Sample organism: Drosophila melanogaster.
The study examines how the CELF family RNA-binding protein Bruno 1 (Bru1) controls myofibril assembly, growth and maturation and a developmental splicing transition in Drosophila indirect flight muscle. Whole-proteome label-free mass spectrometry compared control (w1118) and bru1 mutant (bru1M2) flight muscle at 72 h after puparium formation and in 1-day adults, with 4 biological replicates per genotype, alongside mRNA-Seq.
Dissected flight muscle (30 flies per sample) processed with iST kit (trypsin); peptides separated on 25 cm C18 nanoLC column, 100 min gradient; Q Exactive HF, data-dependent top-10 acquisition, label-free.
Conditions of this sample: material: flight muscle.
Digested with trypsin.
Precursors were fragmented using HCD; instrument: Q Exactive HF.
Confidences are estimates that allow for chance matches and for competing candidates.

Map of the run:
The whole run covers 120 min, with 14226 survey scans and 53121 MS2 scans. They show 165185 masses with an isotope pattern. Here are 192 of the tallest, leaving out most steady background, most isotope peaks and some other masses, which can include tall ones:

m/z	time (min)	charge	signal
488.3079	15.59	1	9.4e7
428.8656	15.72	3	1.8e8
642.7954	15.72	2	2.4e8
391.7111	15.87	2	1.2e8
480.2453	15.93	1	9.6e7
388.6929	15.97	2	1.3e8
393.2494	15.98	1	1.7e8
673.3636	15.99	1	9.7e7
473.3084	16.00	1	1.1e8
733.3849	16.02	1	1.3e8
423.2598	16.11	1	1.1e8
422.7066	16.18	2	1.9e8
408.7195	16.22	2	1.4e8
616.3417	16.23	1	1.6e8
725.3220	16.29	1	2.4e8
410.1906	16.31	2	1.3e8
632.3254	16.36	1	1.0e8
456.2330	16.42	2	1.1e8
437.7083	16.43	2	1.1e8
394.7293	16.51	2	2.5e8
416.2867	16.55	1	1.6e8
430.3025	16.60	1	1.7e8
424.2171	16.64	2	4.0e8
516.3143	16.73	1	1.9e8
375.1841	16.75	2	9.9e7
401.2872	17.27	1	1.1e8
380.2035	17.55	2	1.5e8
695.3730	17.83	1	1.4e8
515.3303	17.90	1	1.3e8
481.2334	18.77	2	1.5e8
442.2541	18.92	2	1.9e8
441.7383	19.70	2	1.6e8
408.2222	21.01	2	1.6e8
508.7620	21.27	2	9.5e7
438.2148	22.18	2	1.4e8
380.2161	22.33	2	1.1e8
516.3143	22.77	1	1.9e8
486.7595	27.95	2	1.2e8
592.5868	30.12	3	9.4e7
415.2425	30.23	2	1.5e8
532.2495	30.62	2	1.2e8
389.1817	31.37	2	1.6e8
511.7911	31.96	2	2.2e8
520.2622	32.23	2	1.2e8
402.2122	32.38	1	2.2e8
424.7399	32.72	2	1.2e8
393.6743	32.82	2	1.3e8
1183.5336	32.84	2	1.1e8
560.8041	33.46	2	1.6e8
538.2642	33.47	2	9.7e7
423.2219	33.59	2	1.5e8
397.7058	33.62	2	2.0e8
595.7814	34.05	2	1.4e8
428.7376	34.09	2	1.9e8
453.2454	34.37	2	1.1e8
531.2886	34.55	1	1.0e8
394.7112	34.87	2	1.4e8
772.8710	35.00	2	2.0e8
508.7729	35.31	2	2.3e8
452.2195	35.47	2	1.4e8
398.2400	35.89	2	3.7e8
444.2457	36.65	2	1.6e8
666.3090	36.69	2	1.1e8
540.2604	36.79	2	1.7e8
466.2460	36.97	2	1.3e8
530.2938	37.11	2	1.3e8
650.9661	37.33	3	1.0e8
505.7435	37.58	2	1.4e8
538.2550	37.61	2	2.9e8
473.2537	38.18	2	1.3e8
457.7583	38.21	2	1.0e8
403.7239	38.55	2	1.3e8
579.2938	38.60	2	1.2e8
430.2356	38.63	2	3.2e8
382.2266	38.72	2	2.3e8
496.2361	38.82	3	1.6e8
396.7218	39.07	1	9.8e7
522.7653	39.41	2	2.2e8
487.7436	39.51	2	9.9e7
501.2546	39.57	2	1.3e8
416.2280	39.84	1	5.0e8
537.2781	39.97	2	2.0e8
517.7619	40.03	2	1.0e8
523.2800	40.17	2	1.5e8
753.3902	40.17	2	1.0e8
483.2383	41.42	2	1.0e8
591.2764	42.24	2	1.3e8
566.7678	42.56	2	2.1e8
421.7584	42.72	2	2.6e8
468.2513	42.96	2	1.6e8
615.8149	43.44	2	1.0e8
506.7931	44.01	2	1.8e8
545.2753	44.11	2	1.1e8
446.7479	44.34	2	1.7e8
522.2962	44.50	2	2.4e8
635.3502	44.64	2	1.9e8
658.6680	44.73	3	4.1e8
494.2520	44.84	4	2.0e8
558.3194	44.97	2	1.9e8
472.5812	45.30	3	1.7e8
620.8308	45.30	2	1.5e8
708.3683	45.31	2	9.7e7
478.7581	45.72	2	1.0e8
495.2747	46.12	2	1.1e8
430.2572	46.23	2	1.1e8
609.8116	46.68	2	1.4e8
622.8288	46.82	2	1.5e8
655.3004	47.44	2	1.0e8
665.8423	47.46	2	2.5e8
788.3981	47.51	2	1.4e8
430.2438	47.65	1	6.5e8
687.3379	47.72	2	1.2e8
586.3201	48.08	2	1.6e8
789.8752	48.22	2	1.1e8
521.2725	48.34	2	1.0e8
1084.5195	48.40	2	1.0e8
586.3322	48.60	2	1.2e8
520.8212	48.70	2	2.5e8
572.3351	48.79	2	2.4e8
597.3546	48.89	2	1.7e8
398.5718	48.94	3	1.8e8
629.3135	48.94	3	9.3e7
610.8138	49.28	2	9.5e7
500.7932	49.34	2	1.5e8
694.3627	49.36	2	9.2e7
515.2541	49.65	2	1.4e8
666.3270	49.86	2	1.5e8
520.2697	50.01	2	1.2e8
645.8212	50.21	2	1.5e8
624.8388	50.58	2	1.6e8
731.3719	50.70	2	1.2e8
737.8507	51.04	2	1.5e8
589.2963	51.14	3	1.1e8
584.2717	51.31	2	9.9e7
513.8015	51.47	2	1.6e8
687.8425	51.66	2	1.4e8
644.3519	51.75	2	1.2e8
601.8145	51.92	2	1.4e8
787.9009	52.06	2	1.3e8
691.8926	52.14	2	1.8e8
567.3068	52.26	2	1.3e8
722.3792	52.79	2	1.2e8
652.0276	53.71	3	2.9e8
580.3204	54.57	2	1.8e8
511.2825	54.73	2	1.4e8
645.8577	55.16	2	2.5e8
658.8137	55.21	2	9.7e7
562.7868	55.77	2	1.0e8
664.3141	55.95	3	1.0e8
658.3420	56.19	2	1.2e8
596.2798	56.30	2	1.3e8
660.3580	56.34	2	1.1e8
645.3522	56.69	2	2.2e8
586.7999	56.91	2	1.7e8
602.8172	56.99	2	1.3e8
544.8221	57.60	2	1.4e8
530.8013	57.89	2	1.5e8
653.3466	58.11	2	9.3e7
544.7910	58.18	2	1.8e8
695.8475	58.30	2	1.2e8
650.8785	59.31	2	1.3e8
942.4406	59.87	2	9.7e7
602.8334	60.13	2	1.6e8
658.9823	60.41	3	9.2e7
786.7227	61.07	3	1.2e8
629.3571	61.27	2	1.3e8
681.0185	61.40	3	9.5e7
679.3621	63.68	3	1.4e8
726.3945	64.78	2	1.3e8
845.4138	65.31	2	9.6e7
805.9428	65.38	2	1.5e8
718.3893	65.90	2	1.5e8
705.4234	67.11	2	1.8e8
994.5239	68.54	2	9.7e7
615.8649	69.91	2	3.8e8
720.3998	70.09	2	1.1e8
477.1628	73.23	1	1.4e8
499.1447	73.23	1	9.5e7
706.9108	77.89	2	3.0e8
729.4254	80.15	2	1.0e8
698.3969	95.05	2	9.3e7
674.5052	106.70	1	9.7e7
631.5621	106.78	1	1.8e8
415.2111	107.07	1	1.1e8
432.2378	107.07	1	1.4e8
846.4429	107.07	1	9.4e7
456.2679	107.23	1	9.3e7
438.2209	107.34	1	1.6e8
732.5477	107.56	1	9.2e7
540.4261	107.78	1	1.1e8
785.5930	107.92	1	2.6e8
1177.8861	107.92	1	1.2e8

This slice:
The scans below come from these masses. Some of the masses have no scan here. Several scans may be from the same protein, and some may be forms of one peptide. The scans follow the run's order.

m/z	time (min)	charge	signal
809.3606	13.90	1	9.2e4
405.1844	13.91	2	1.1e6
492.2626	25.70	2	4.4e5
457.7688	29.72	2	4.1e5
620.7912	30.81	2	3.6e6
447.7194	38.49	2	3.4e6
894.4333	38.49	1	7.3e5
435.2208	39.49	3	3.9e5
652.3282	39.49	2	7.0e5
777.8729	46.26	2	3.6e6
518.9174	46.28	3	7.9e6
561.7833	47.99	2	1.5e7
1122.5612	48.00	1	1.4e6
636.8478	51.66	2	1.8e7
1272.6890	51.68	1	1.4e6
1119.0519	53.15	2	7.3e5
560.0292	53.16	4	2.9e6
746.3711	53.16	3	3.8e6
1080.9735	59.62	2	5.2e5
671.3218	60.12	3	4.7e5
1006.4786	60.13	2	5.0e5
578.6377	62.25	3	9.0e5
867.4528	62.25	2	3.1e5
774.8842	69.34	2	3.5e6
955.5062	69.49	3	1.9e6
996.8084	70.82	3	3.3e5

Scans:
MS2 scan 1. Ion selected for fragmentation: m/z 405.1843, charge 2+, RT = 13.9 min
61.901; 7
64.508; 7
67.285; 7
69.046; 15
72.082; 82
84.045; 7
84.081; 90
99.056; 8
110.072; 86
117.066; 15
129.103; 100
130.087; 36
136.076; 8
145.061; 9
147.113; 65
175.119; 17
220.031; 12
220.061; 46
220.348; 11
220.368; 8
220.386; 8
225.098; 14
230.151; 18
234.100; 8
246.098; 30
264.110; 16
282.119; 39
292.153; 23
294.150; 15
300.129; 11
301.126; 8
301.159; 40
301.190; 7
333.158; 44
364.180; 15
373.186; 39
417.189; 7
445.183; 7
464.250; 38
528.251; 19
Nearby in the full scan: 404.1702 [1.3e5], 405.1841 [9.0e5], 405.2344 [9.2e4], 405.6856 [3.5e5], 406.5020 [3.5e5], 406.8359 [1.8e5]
Assignment: GSHYAM(ox)K, secure, 99%
From: Electron transfer flavoprotein-ubiquinone oxidoreductase (Etf-QO, Q7JWF1)
Peak assignments: y(1)+ +K 147.113, y(2)+ +M(ox) 294.150, y(4)+ +YA 528.251, y(5)++ +H 333.158, b(2)+ +GS 145.061, b(3)+ +H 282.119, b(4)+ +Y 445.183, y(1)-H2O+ 129.103, y(1)-NH3+ 130.087, y(2)-CH4SO+ 230.151, y(3)-CH4SO+ 301.190, y(4)-CH4SO+ 464.250, y(5)-CH4SO++ 301.159, b(3)-H2O+ 264.110, a(2)+ 117.066, a(4)+ 417.189, p-CH4SO++ 373.186, immonium K-NH3 84.081, immonium H 110.072, immonium Y 136.076

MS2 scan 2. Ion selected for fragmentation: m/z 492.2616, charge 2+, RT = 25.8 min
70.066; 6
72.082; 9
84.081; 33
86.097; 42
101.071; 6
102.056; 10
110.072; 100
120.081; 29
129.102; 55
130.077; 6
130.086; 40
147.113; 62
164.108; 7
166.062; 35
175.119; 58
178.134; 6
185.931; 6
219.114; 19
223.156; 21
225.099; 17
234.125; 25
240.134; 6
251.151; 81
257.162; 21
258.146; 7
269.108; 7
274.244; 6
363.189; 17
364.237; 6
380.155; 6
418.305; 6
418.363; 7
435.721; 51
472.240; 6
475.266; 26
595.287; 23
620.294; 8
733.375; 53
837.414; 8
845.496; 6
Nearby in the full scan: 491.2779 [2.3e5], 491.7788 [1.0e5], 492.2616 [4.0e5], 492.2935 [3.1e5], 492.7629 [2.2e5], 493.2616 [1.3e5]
Assignment: LHLEQTDK, secure, 99%
From: ADP-ribosylation factor GTPase activating protein 3, isoform H (ArfGAP3, A8JNX0)
Peak assignments: y(1)+ +K 147.113, y(3)+ +TD 363.189, y(5)+ +EQ 620.294, y(6)+ +L 733.375, y(7)++ +H 435.721, b(2)+ +LH 251.151, b(3)+ +L 364.237, b(7)+ 837.414, y(1)-H2O+ 129.102, y(1)-NH3+ 130.086, b(4)-H2O+ 475.266, a(2)+ 223.156, int LEQT 472.240, immonium K-NH3 84.081, immonium L/I 86.097, immonium Q 101.071, immonium E 102.056, immonium H 110.072

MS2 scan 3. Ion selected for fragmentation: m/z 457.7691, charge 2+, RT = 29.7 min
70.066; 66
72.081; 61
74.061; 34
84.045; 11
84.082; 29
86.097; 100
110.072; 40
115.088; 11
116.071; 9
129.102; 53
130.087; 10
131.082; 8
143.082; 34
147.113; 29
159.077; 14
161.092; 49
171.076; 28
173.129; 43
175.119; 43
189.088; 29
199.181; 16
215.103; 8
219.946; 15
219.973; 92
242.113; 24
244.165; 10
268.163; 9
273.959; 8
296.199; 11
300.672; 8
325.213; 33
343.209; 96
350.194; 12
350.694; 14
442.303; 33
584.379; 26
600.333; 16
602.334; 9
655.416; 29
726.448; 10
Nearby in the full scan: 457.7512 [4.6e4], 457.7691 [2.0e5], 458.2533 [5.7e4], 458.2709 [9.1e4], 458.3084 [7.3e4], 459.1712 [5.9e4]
Assignment: TSAAAAPVVK, secure, 99%
From: ADP-ribosylation factor GTPase activating protein 3, isoform H (ArfGAP3, A8JNX0)
Peak assignments: y(1)+ +K 147.113, y(4)+ +PVV 442.303, y(6)+ +AA 584.379, y(7)+ +A 655.416, y(8)+ +A 726.448, b(2)+ +TS 189.088, y(1)-H2O+ 129.102, y(1)-NH3+ 130.087, b(2)-H2O+ 171.076, b(3)-H2O+ 242.113, a(1)+ 74.061, a(2)+ 161.092, int PVV 296.199, immonium P 70.066, immonium V 72.081, immonium K-NH3 84.082

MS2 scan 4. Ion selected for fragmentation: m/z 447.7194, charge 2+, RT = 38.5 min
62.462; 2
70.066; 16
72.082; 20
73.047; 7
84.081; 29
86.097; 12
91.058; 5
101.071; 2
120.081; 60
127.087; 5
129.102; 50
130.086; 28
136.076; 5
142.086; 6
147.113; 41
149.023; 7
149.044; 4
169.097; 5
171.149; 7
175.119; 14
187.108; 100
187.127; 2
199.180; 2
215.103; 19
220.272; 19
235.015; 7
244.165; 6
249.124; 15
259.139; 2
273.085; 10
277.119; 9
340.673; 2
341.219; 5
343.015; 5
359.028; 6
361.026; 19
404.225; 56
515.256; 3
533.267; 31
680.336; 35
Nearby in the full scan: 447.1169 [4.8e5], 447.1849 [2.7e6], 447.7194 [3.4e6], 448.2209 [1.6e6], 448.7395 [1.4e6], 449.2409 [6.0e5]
Assignment: DVFEGATR, secure, 98%
From: Electron transfer flavoprotein-ubiquinone oxidoreductase (Etf-QO, Q7JWF1)
Peak assignments: y(1)+ +R 175.119, y(4)+ +GAT 404.225, y(5)+ +E 533.267, y(6)+ +F 680.336, y(6)++ 340.673, b(2)+ +DV 215.103, y(2)-NH3+ 259.139, y(5)-H2O+ 515.256, a(2)+ 187.108, int FE-CO 249.124, int FE 277.119, immonium V 72.082, immonium F 120.081

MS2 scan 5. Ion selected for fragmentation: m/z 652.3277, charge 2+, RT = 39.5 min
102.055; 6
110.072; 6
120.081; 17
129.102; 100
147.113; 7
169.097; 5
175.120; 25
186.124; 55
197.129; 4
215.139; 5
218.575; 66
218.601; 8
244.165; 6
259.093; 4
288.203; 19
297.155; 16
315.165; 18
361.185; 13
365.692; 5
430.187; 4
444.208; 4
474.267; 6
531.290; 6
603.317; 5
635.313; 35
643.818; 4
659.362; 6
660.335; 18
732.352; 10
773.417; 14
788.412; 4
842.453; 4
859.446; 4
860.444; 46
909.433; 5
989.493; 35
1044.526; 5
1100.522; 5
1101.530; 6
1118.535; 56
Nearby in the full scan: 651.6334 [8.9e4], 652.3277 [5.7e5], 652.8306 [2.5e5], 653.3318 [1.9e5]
Assignment: GKEESLENEIR, secure, 99%
From: Calcium/calmodulin-dependent protein kinase type 1 (CaMKI, Q7JMV3)
Peak assignments: y(1)+ +R 175.120, y(2)+ +I 288.203, y(4)+ +NE 531.290, y(5)+ +E 660.335, y(6)+ +L 773.417, y(7)+ +S 860.444, y(8)+ +E 989.493, y(9)+ +E 1118.535, b(2)+ +GK 186.124, b(3)+ +E 315.165, b(4)+ +E 444.208, y(9)-H2O+ 1100.522, b(2)-NH3+ 169.097, b(3)-H2O+ 297.155, p-NH3++ 643.818, int EE 259.093, immonium E 102.055, y(9)-H2O+ iso1 1101.530

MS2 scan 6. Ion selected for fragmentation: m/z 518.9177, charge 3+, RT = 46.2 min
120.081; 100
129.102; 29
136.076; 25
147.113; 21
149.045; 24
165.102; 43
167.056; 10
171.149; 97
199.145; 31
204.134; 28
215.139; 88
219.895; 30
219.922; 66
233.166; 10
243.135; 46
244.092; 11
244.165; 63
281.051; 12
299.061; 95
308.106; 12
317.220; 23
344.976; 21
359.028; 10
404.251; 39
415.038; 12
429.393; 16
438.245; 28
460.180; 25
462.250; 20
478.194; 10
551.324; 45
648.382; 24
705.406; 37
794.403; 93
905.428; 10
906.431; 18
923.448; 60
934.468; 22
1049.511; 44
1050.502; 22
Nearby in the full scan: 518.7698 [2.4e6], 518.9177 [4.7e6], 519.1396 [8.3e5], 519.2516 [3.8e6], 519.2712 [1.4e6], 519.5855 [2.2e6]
Assignment: VVFC(cam)DGGDGPLGHPK, secure, 99%
From: NADH dehydrogenase [ubiquinone] iron-sulfur protein 6, mitochondrial (ND-13A, Q9VMU0)
Peak assignments: y(1)+ +K 147.113, y(2)+ +P 244.165, y(4)+ +GH 438.245, y(5)+ +L 551.324, y(6)+ +P 648.382, y(7)+ +G 705.406, y(10)+ +GGD 934.468, y(11)+ +D 1049.511, b(2)+ +VV 199.145, y(1)-H2O+ 129.102, a(2)+ 171.149, immonium F 120.081
Looks chimeric with: IENEFSIGK, charge 2, m/z 518.77; its peaks: y(2)+ 204.134, b(2)+ 243.135, y(3)+ 317.220, y(4)+ 404.251, y(7)+ 794.403, y(8)+ 923.448

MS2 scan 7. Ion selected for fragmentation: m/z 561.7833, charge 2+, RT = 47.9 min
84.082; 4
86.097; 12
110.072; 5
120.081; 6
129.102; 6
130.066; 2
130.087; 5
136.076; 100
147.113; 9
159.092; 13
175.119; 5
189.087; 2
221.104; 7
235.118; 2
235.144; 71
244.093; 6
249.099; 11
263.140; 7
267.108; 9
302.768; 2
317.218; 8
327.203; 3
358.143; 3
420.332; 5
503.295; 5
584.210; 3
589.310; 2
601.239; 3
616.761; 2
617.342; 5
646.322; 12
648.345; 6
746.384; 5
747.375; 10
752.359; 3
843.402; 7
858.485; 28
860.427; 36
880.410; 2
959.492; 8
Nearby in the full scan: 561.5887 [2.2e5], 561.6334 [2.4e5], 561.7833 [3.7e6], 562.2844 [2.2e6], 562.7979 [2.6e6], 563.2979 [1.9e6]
Assignment: YVNENWGIK, secure, 99%
From: NADH dehydrogenase [ubiquinone] iron-sulfur protein 6, mitochondrial (ND-13A, Q9VMU0)
Peak assignments: y(1)+ +K 147.113, y(3)+ +GI 317.218, y(4)+ +W 503.295, y(5)+ +N 617.342, y(6)+ +E 746.384, y(7)+ +N 860.427, y(8)+ +V 959.492, b(2)+ +YV 263.140, y(1)-H2O+ 129.102, y(1)-NH3+ 130.087, y(7)-NH3+ 843.402, a(2)+ 235.144, int NE 244.093, immonium K-NH3 84.082, immonium L/I 86.097, immonium Y 136.076, immonium W 159.092

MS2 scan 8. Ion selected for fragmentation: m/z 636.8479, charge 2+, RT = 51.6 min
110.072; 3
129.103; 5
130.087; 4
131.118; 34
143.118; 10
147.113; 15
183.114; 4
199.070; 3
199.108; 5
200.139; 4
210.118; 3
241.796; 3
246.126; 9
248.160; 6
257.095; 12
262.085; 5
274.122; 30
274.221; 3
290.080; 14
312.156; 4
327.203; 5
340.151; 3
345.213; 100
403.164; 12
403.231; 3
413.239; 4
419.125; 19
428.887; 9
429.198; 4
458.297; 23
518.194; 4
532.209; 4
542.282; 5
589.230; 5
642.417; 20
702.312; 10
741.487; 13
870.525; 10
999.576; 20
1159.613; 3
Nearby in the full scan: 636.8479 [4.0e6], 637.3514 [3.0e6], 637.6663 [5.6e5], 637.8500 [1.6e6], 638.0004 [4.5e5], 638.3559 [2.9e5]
Assignment: IC(cam)EEVAIIPTK, secure, 99%
From: Small ribosomal subunit protein eS17 (RpS17, P17704)
Peak assignments: y(1)+ +K 147.113, y(2)+ +T 248.160, y(3)+ +P 345.213, y(4)+ +I 458.297, y(6)+ +AI 642.417, y(7)+ +V 741.487, y(8)+ +E 870.525, y(9)+ +E 999.576, y(10)+ +C(cam) 1159.613, b(2)+ +IC(cam) 274.122, b(3)+ +E 403.164, b(4)+ +E 532.209, b(6)+ +VA 702.312, y(1)-H2O+ 129.103, y(1)-NH3+ 130.087, y(3)-H2O+ 327.203, a(2)+ 246.126, int PT 199.108, int C(cam)E-CO 262.085, int C(cam)E 290.080, int EVAI 413.239, int C(cam)EE 419.125, int EEVA 429.198, int C(cam)EEV 518.194

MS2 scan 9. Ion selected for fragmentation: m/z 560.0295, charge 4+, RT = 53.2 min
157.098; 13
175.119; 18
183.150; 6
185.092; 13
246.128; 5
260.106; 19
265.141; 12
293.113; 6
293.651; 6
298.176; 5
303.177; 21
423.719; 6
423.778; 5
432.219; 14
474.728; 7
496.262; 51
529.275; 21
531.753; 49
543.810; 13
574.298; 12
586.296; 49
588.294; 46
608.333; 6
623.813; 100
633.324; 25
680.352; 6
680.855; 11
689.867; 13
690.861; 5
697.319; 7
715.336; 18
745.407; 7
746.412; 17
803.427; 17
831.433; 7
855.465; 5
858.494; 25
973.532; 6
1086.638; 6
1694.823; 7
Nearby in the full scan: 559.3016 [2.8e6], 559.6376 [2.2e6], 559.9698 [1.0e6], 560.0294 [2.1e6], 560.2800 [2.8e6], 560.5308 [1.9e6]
Assignment: DDRIPVDHNLALYEGPEQR, secure, 99%
From: Electron transfer flavoprotein-ubiquinone oxidoreductase (Etf-QO, Q7JWF1)
Peak assignments: y(1)+ +R 175.119, y(2)+ +Q 303.177, y(3)+ +E 432.219, y(4)+ +P 529.275, y(4)++ 265.141, y(5)+ +G 586.296, y(5)++ 293.651, y(6)+ +E 715.336, b(8)++ 474.728, b(9)++ +N 531.753, b(10)++ +L 588.294, b(11)++ +A 623.813, b(12)++ +L 680.352, y(6)-H2O+ 697.319, int YE 293.113
Looks chimeric with: SPIYELGLGLHPHSR, charge 3, m/z 559.30; its peaks: b(2)+ 185.092, b(3)+ 298.176, y(4)+ 496.262, y(5)+ 633.324, y(7)+ 803.427, y(9)+ 973.532

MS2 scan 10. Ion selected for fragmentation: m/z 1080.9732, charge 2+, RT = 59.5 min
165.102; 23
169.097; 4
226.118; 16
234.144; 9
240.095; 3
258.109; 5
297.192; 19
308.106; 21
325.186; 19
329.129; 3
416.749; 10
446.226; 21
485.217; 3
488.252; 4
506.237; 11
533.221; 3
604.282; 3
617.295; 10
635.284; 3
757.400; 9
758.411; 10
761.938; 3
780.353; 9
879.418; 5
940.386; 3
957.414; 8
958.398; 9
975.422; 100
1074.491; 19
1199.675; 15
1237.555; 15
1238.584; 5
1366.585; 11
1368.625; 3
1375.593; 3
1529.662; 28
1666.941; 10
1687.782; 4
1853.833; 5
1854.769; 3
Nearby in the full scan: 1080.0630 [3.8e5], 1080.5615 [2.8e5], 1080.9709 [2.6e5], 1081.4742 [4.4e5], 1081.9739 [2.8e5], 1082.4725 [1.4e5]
Assignment: FC(cam)PAGVYEYVPNEEGGNMK, secure, 99%
From: Electron transfer flavoprotein-ubiquinone oxidoreductase (Etf-QO, Q7JWF1)
Peak assignments: y(5)+ 506.237, y(6)+ +E 635.284, y(9)+ +PNE 975.422, y(10)+ +V 1074.491, y(11)+ +Y 1237.555, y(12)+ +E 1366.585, y(13)+ +Y 1529.662, y(17)+ 1853.833, b(2)+ +FC(cam) 308.106, b(5)+ +PAG 533.221, y(9)-H2O+ 957.414, y(9)-NH3+ 958.398, int PA 169.097, int PAG 226.118, int PAGV 325.186, int C(cam)PA 329.129, int PAGVY 488.252, int PAGVYE 617.295

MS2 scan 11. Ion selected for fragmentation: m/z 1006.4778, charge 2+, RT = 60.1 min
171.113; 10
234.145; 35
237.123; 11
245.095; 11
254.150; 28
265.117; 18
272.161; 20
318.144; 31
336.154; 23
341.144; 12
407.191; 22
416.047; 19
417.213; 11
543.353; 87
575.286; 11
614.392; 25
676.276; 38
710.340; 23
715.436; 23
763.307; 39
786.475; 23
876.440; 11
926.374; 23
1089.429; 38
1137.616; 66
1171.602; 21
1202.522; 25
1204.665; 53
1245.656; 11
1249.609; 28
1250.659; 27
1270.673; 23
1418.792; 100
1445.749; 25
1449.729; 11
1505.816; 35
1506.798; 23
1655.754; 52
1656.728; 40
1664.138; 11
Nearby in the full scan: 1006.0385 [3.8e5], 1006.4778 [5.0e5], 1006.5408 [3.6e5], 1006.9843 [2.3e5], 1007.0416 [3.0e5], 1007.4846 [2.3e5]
Assignment: DLKPENLLYYSPDDDSK, probable, 90%
From: Calcium/calmodulin-dependent protein kinase type 1 (CaMKI, Q7JMV3)
Peak assignments: y(2)+ +SK 234.145, y(6)+ 676.276, y(7)+ +S 763.307, y(8)+ +Y 926.374, y(9)+ +Y 1089.429, y(10)+ +L 1202.522, y(14)+ 1655.754, int PEN 341.144

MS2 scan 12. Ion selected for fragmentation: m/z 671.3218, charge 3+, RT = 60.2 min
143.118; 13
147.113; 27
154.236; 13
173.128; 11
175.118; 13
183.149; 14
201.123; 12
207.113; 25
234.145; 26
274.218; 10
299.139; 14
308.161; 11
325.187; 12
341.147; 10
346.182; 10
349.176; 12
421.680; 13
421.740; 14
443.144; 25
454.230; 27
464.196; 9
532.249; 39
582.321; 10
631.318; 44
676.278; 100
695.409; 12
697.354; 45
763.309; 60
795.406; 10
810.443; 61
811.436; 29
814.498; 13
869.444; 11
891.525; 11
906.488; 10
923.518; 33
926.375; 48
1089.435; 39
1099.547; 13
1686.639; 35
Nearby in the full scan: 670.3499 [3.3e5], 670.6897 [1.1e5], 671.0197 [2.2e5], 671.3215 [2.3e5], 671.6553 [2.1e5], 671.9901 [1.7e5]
The same neutral mass as scan 11, in a different charge state and at about the same time. Shared peaks include scan 11's y(2)+, y(6)+, y(7)+, y(8)+ and y(9)+.
Assignment: DLKPENLLYYSPDDDSK, secure, 99%
From: Calcium/calmodulin-dependent protein kinase type 1 (CaMKI, Q7JMV3)
Peak assignments: y(1)+ +K 147.113, y(2)+ +S 234.145, y(3)+ +D 349.176, y(4)+ +D 464.196, y(6)+ +PD 676.278, y(7)+ +S 763.309, y(8)+ +Y 926.375, y(9)+ +Y 1089.435, b(6)+ 697.354, b(7)+ +L 810.443, b(8)+ +L 923.518, b(8)-NH3+ 906.488, a(2)+ 201.123, int PEN 341.147, int PDDD 443.144, int PENL 454.230

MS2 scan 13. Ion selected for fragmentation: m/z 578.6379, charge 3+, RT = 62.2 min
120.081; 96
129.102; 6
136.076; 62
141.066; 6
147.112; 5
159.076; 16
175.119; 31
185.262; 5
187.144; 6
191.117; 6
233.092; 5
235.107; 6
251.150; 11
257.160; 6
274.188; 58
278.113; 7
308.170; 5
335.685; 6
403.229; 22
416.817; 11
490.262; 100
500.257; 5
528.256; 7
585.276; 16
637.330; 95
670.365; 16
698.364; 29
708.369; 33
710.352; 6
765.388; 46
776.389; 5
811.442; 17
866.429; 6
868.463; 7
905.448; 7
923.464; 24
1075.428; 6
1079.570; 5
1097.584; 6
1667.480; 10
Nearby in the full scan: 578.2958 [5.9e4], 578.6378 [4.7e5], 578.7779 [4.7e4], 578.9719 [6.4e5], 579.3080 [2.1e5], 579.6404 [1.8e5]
Assignment: YNLHGLLGTGAFSEVR, secure, 99%
From: Calcium/calmodulin-dependent protein kinase type 1 (CaMKI, Q7JMV3)
Peak assignments: y(1)+ +R 175.119, y(2)+ +V 274.188, y(3)+ +E 403.229, y(4)+ +S 490.262, y(5)+ +F 637.330, y(6)+ +A 708.369, y(7)+ +G 765.388, y(8)+ +T 866.429, y(9)+ +G 923.464, b(2)+ +YN 278.113, b(4)+ +LH 528.256, b(5)+ +G 585.276, b(6)+ +L 698.364, b(7)+ +L 811.442, b(8)+ +G 868.463, b(11)+ +TGA 1097.584, y(2)-NH3+ 257.160, y(9)-H2O+ 905.448, b(11)-H2O+ 1079.570, a(6)+ 670.365, int GT-H2O 141.066, int GT 159.076, int FS 235.107, int LH 251.150, int LHG 308.170, immonium F 120.081, immonium Y 136.076

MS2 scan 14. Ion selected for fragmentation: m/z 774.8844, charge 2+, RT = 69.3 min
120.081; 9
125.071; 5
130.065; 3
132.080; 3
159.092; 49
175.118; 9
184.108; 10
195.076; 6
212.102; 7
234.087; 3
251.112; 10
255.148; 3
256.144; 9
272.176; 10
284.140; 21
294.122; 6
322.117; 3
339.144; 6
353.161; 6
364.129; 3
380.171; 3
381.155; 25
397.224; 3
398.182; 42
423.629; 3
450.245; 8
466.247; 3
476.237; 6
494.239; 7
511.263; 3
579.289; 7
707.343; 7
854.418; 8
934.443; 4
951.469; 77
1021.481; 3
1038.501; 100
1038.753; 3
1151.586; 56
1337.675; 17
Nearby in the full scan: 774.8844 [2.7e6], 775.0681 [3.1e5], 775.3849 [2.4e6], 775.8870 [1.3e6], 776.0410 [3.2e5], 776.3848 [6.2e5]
Assignment: NPWLSPFQEFQR, secure, 99%
From: Electron transfer flavoprotein-ubiquinone oxidoreductase (Etf-QO, Q7JWF1)
Peak assignments: y(1)+ +R 175.118, y(3)+ +FQ 450.245, y(4)+ +E 579.289, y(5)+ +Q 707.343, y(6)+ +F 854.418, y(7)+ +P 951.469, y(7)++ 476.237, y(8)+ +S 1038.501, y(9)+ +L 1151.586, y(10)+ +W 1337.675, b(2)+ +NP 212.102, b(3)+ +W 398.182, b(4)+ +L 511.263, y(7)-NH3+ 934.443, y(8)-NH3+ 1021.481, b(2)-NH3+ 195.076, b(3)-H2O+ 380.171, b(3)-NH3+ 381.155, b(4)-NH3+ 494.239, a(2)+ 184.108, int PW-CO 256.144, int PW 284.140, int PWL 397.224, immonium F 120.081, immonium W 159.092

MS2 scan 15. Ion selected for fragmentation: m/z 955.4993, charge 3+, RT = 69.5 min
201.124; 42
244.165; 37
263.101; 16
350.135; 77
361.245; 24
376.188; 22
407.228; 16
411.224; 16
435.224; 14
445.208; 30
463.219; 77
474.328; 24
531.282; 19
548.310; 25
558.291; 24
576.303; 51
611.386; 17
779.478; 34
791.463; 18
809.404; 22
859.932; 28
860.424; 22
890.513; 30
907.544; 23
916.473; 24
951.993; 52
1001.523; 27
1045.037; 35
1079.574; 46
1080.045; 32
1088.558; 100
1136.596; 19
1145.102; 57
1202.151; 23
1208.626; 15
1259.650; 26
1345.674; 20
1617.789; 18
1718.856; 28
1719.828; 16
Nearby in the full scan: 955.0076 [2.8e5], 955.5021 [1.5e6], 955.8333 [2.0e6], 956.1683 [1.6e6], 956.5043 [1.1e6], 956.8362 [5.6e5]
Assignment: ISFDLLSSVALTGTNHEGDQPAHLTLK, secure, 99%
From: Electron transfer flavoprotein-ubiquinone oxidoreductase (Etf-QO, Q7JWF1)
Peak assignments: y(3)+ +TLK 361.245, y(4)+ +L 474.328, y(5)+ +H 611.386, y(7)+ +PA 779.478, y(8)+ +Q 907.544, y(10)+ +GD 1079.574, y(11)+ +E 1208.626, y(12)+ +H 1345.674, y(15)+ +GTN 1617.789, y(15)++ 809.404, y(16)+ +T 1718.856, y(16)++ 859.932, y(17)++ +L 916.473, y(18)++ +A 951.993, y(19)++ +V 1001.523, y(20)++ +S 1045.037, y(21)++ +S 1088.558, y(22)++ +L 1145.102, b(2)+ +IS 201.124, b(4)+ +FD 463.219, b(5)+ +L 576.303, y(8)-NH3+ 890.513, y(10)-H2O++ 531.282, y(21)-NH3++ 1080.045, y(22)-NH3++ 1136.596, b(4)-H2O+ 445.208, b(5)-H2O+ 558.291, a(4)+ 435.224, a(5)+ 548.310, int FD 263.101, int SFD 350.135, int FDL 376.188

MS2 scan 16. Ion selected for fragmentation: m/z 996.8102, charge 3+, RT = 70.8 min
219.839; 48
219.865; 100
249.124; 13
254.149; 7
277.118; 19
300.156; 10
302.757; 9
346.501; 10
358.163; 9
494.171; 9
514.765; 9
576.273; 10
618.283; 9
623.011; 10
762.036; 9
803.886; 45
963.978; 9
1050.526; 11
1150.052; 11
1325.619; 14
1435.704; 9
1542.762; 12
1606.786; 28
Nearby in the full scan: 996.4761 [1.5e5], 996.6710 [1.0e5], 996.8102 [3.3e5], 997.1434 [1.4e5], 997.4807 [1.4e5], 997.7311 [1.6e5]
Assignment: FELDALGYETIEPIGGSHSNITSM(ox)FSR at M+1, uncertain, 60%; alternatively something else, uncertain, 40%
From: ADP-ribosylation factor GTPase activating protein 3, isoform H (ArfGAP3, A8JNX0), if the peptide is right
Peak assignments: y(15)+ 1606.786, y(21)++ 1150.052, b(2)+ +FE 277.118, b(5)+ +LDA 576.273, a(2)+ 249.124, int ELD 358.163

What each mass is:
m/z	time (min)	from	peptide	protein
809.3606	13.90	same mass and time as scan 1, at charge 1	GSHYAM(ox)K	Etf-QO
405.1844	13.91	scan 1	GSHYAM(ox)K	Etf-QO
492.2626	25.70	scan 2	LHLEQTDK	ArfGAP3
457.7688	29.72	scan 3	TSAAAAPVVK	ArfGAP3
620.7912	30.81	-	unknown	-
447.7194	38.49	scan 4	DVFEGATR	Etf-QO
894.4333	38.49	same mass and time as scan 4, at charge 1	DVFEGATR	Etf-QO
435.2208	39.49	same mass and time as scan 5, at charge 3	GKEESLENEIR	CaMKI
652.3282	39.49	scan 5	GKEESLENEIR	CaMKI
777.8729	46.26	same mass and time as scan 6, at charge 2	VVFC(cam)DGGDGPLGHPK	ND-13A
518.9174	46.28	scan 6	VVFC(cam)DGGDGPLGHPK	ND-13A
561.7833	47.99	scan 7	YVNENWGIK	ND-13A
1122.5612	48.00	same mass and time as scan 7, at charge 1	YVNENWGIK	ND-13A
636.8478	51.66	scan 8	IC(cam)EEVAIIPTK	RpS17
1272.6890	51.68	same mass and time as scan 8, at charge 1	IC(cam)EEVAIIPTK	RpS17
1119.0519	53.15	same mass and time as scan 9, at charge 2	DDRIPVDHNLALYEGPEQR	Etf-QO
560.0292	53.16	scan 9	DDRIPVDHNLALYEGPEQR	Etf-QO
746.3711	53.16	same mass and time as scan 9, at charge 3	DDRIPVDHNLALYEGPEQR	Etf-QO
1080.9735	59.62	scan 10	FC(cam)PAGVYEYVPNEEGGNMK	Etf-QO
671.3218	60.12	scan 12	DLKPENLLYYSPDDDSK	CaMKI
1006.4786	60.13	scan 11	DLKPENLLYYSPDDDSK	CaMKI
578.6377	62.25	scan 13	YNLHGLLGTGAFSEVR	CaMKI
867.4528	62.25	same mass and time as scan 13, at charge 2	YNLHGLLGTGAFSEVR	CaMKI
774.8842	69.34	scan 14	NPWLSPFQEFQR	Etf-QO
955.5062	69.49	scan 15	ISFDLLSSVALTGTNHEGDQPAHLTLK	Etf-QO
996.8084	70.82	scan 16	FELDALGYETIEPIGGSHSNITSM(ox)FSR at M+1 (uncertain)	ArfGAP3, if the peptide is right

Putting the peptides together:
- Scans 1, 4, 9, 10, 14 and 15: 6 peptides of Electron transfer flavoprotein-ubiquinone oxidoreductase (Etf-QO, Q7JWF1). These scans cover residues 320-331, 340-347, 389-395 and 501-565 of its 604 residues.
- Scans 2 and 3: 2 peptides of ADP-ribosylation factor GTPase activating protein 3, isoform H (ArfGAP3, A8JNX0). These scans cover residues 136-143 and 257-266 of its 553 residues. Scan 16 may belong here too.
- Scans 5, 11, 12 and 13: 3 peptides of Calcium/calmodulin-dependent protein kinase type 1 (CaMKI, Q7JMV3). These scans cover residues 31-46, 70-80 and 168-184 of its 405 residues.
- Scans 6 and 7: 2 peptides of NADH dehydrogenase [ubiquinone] iron-sulfur protein 6, mitochondrial (ND-13A, Q9VMU0). These scans cover residues 62-70 and 84-98 of its 126 residues.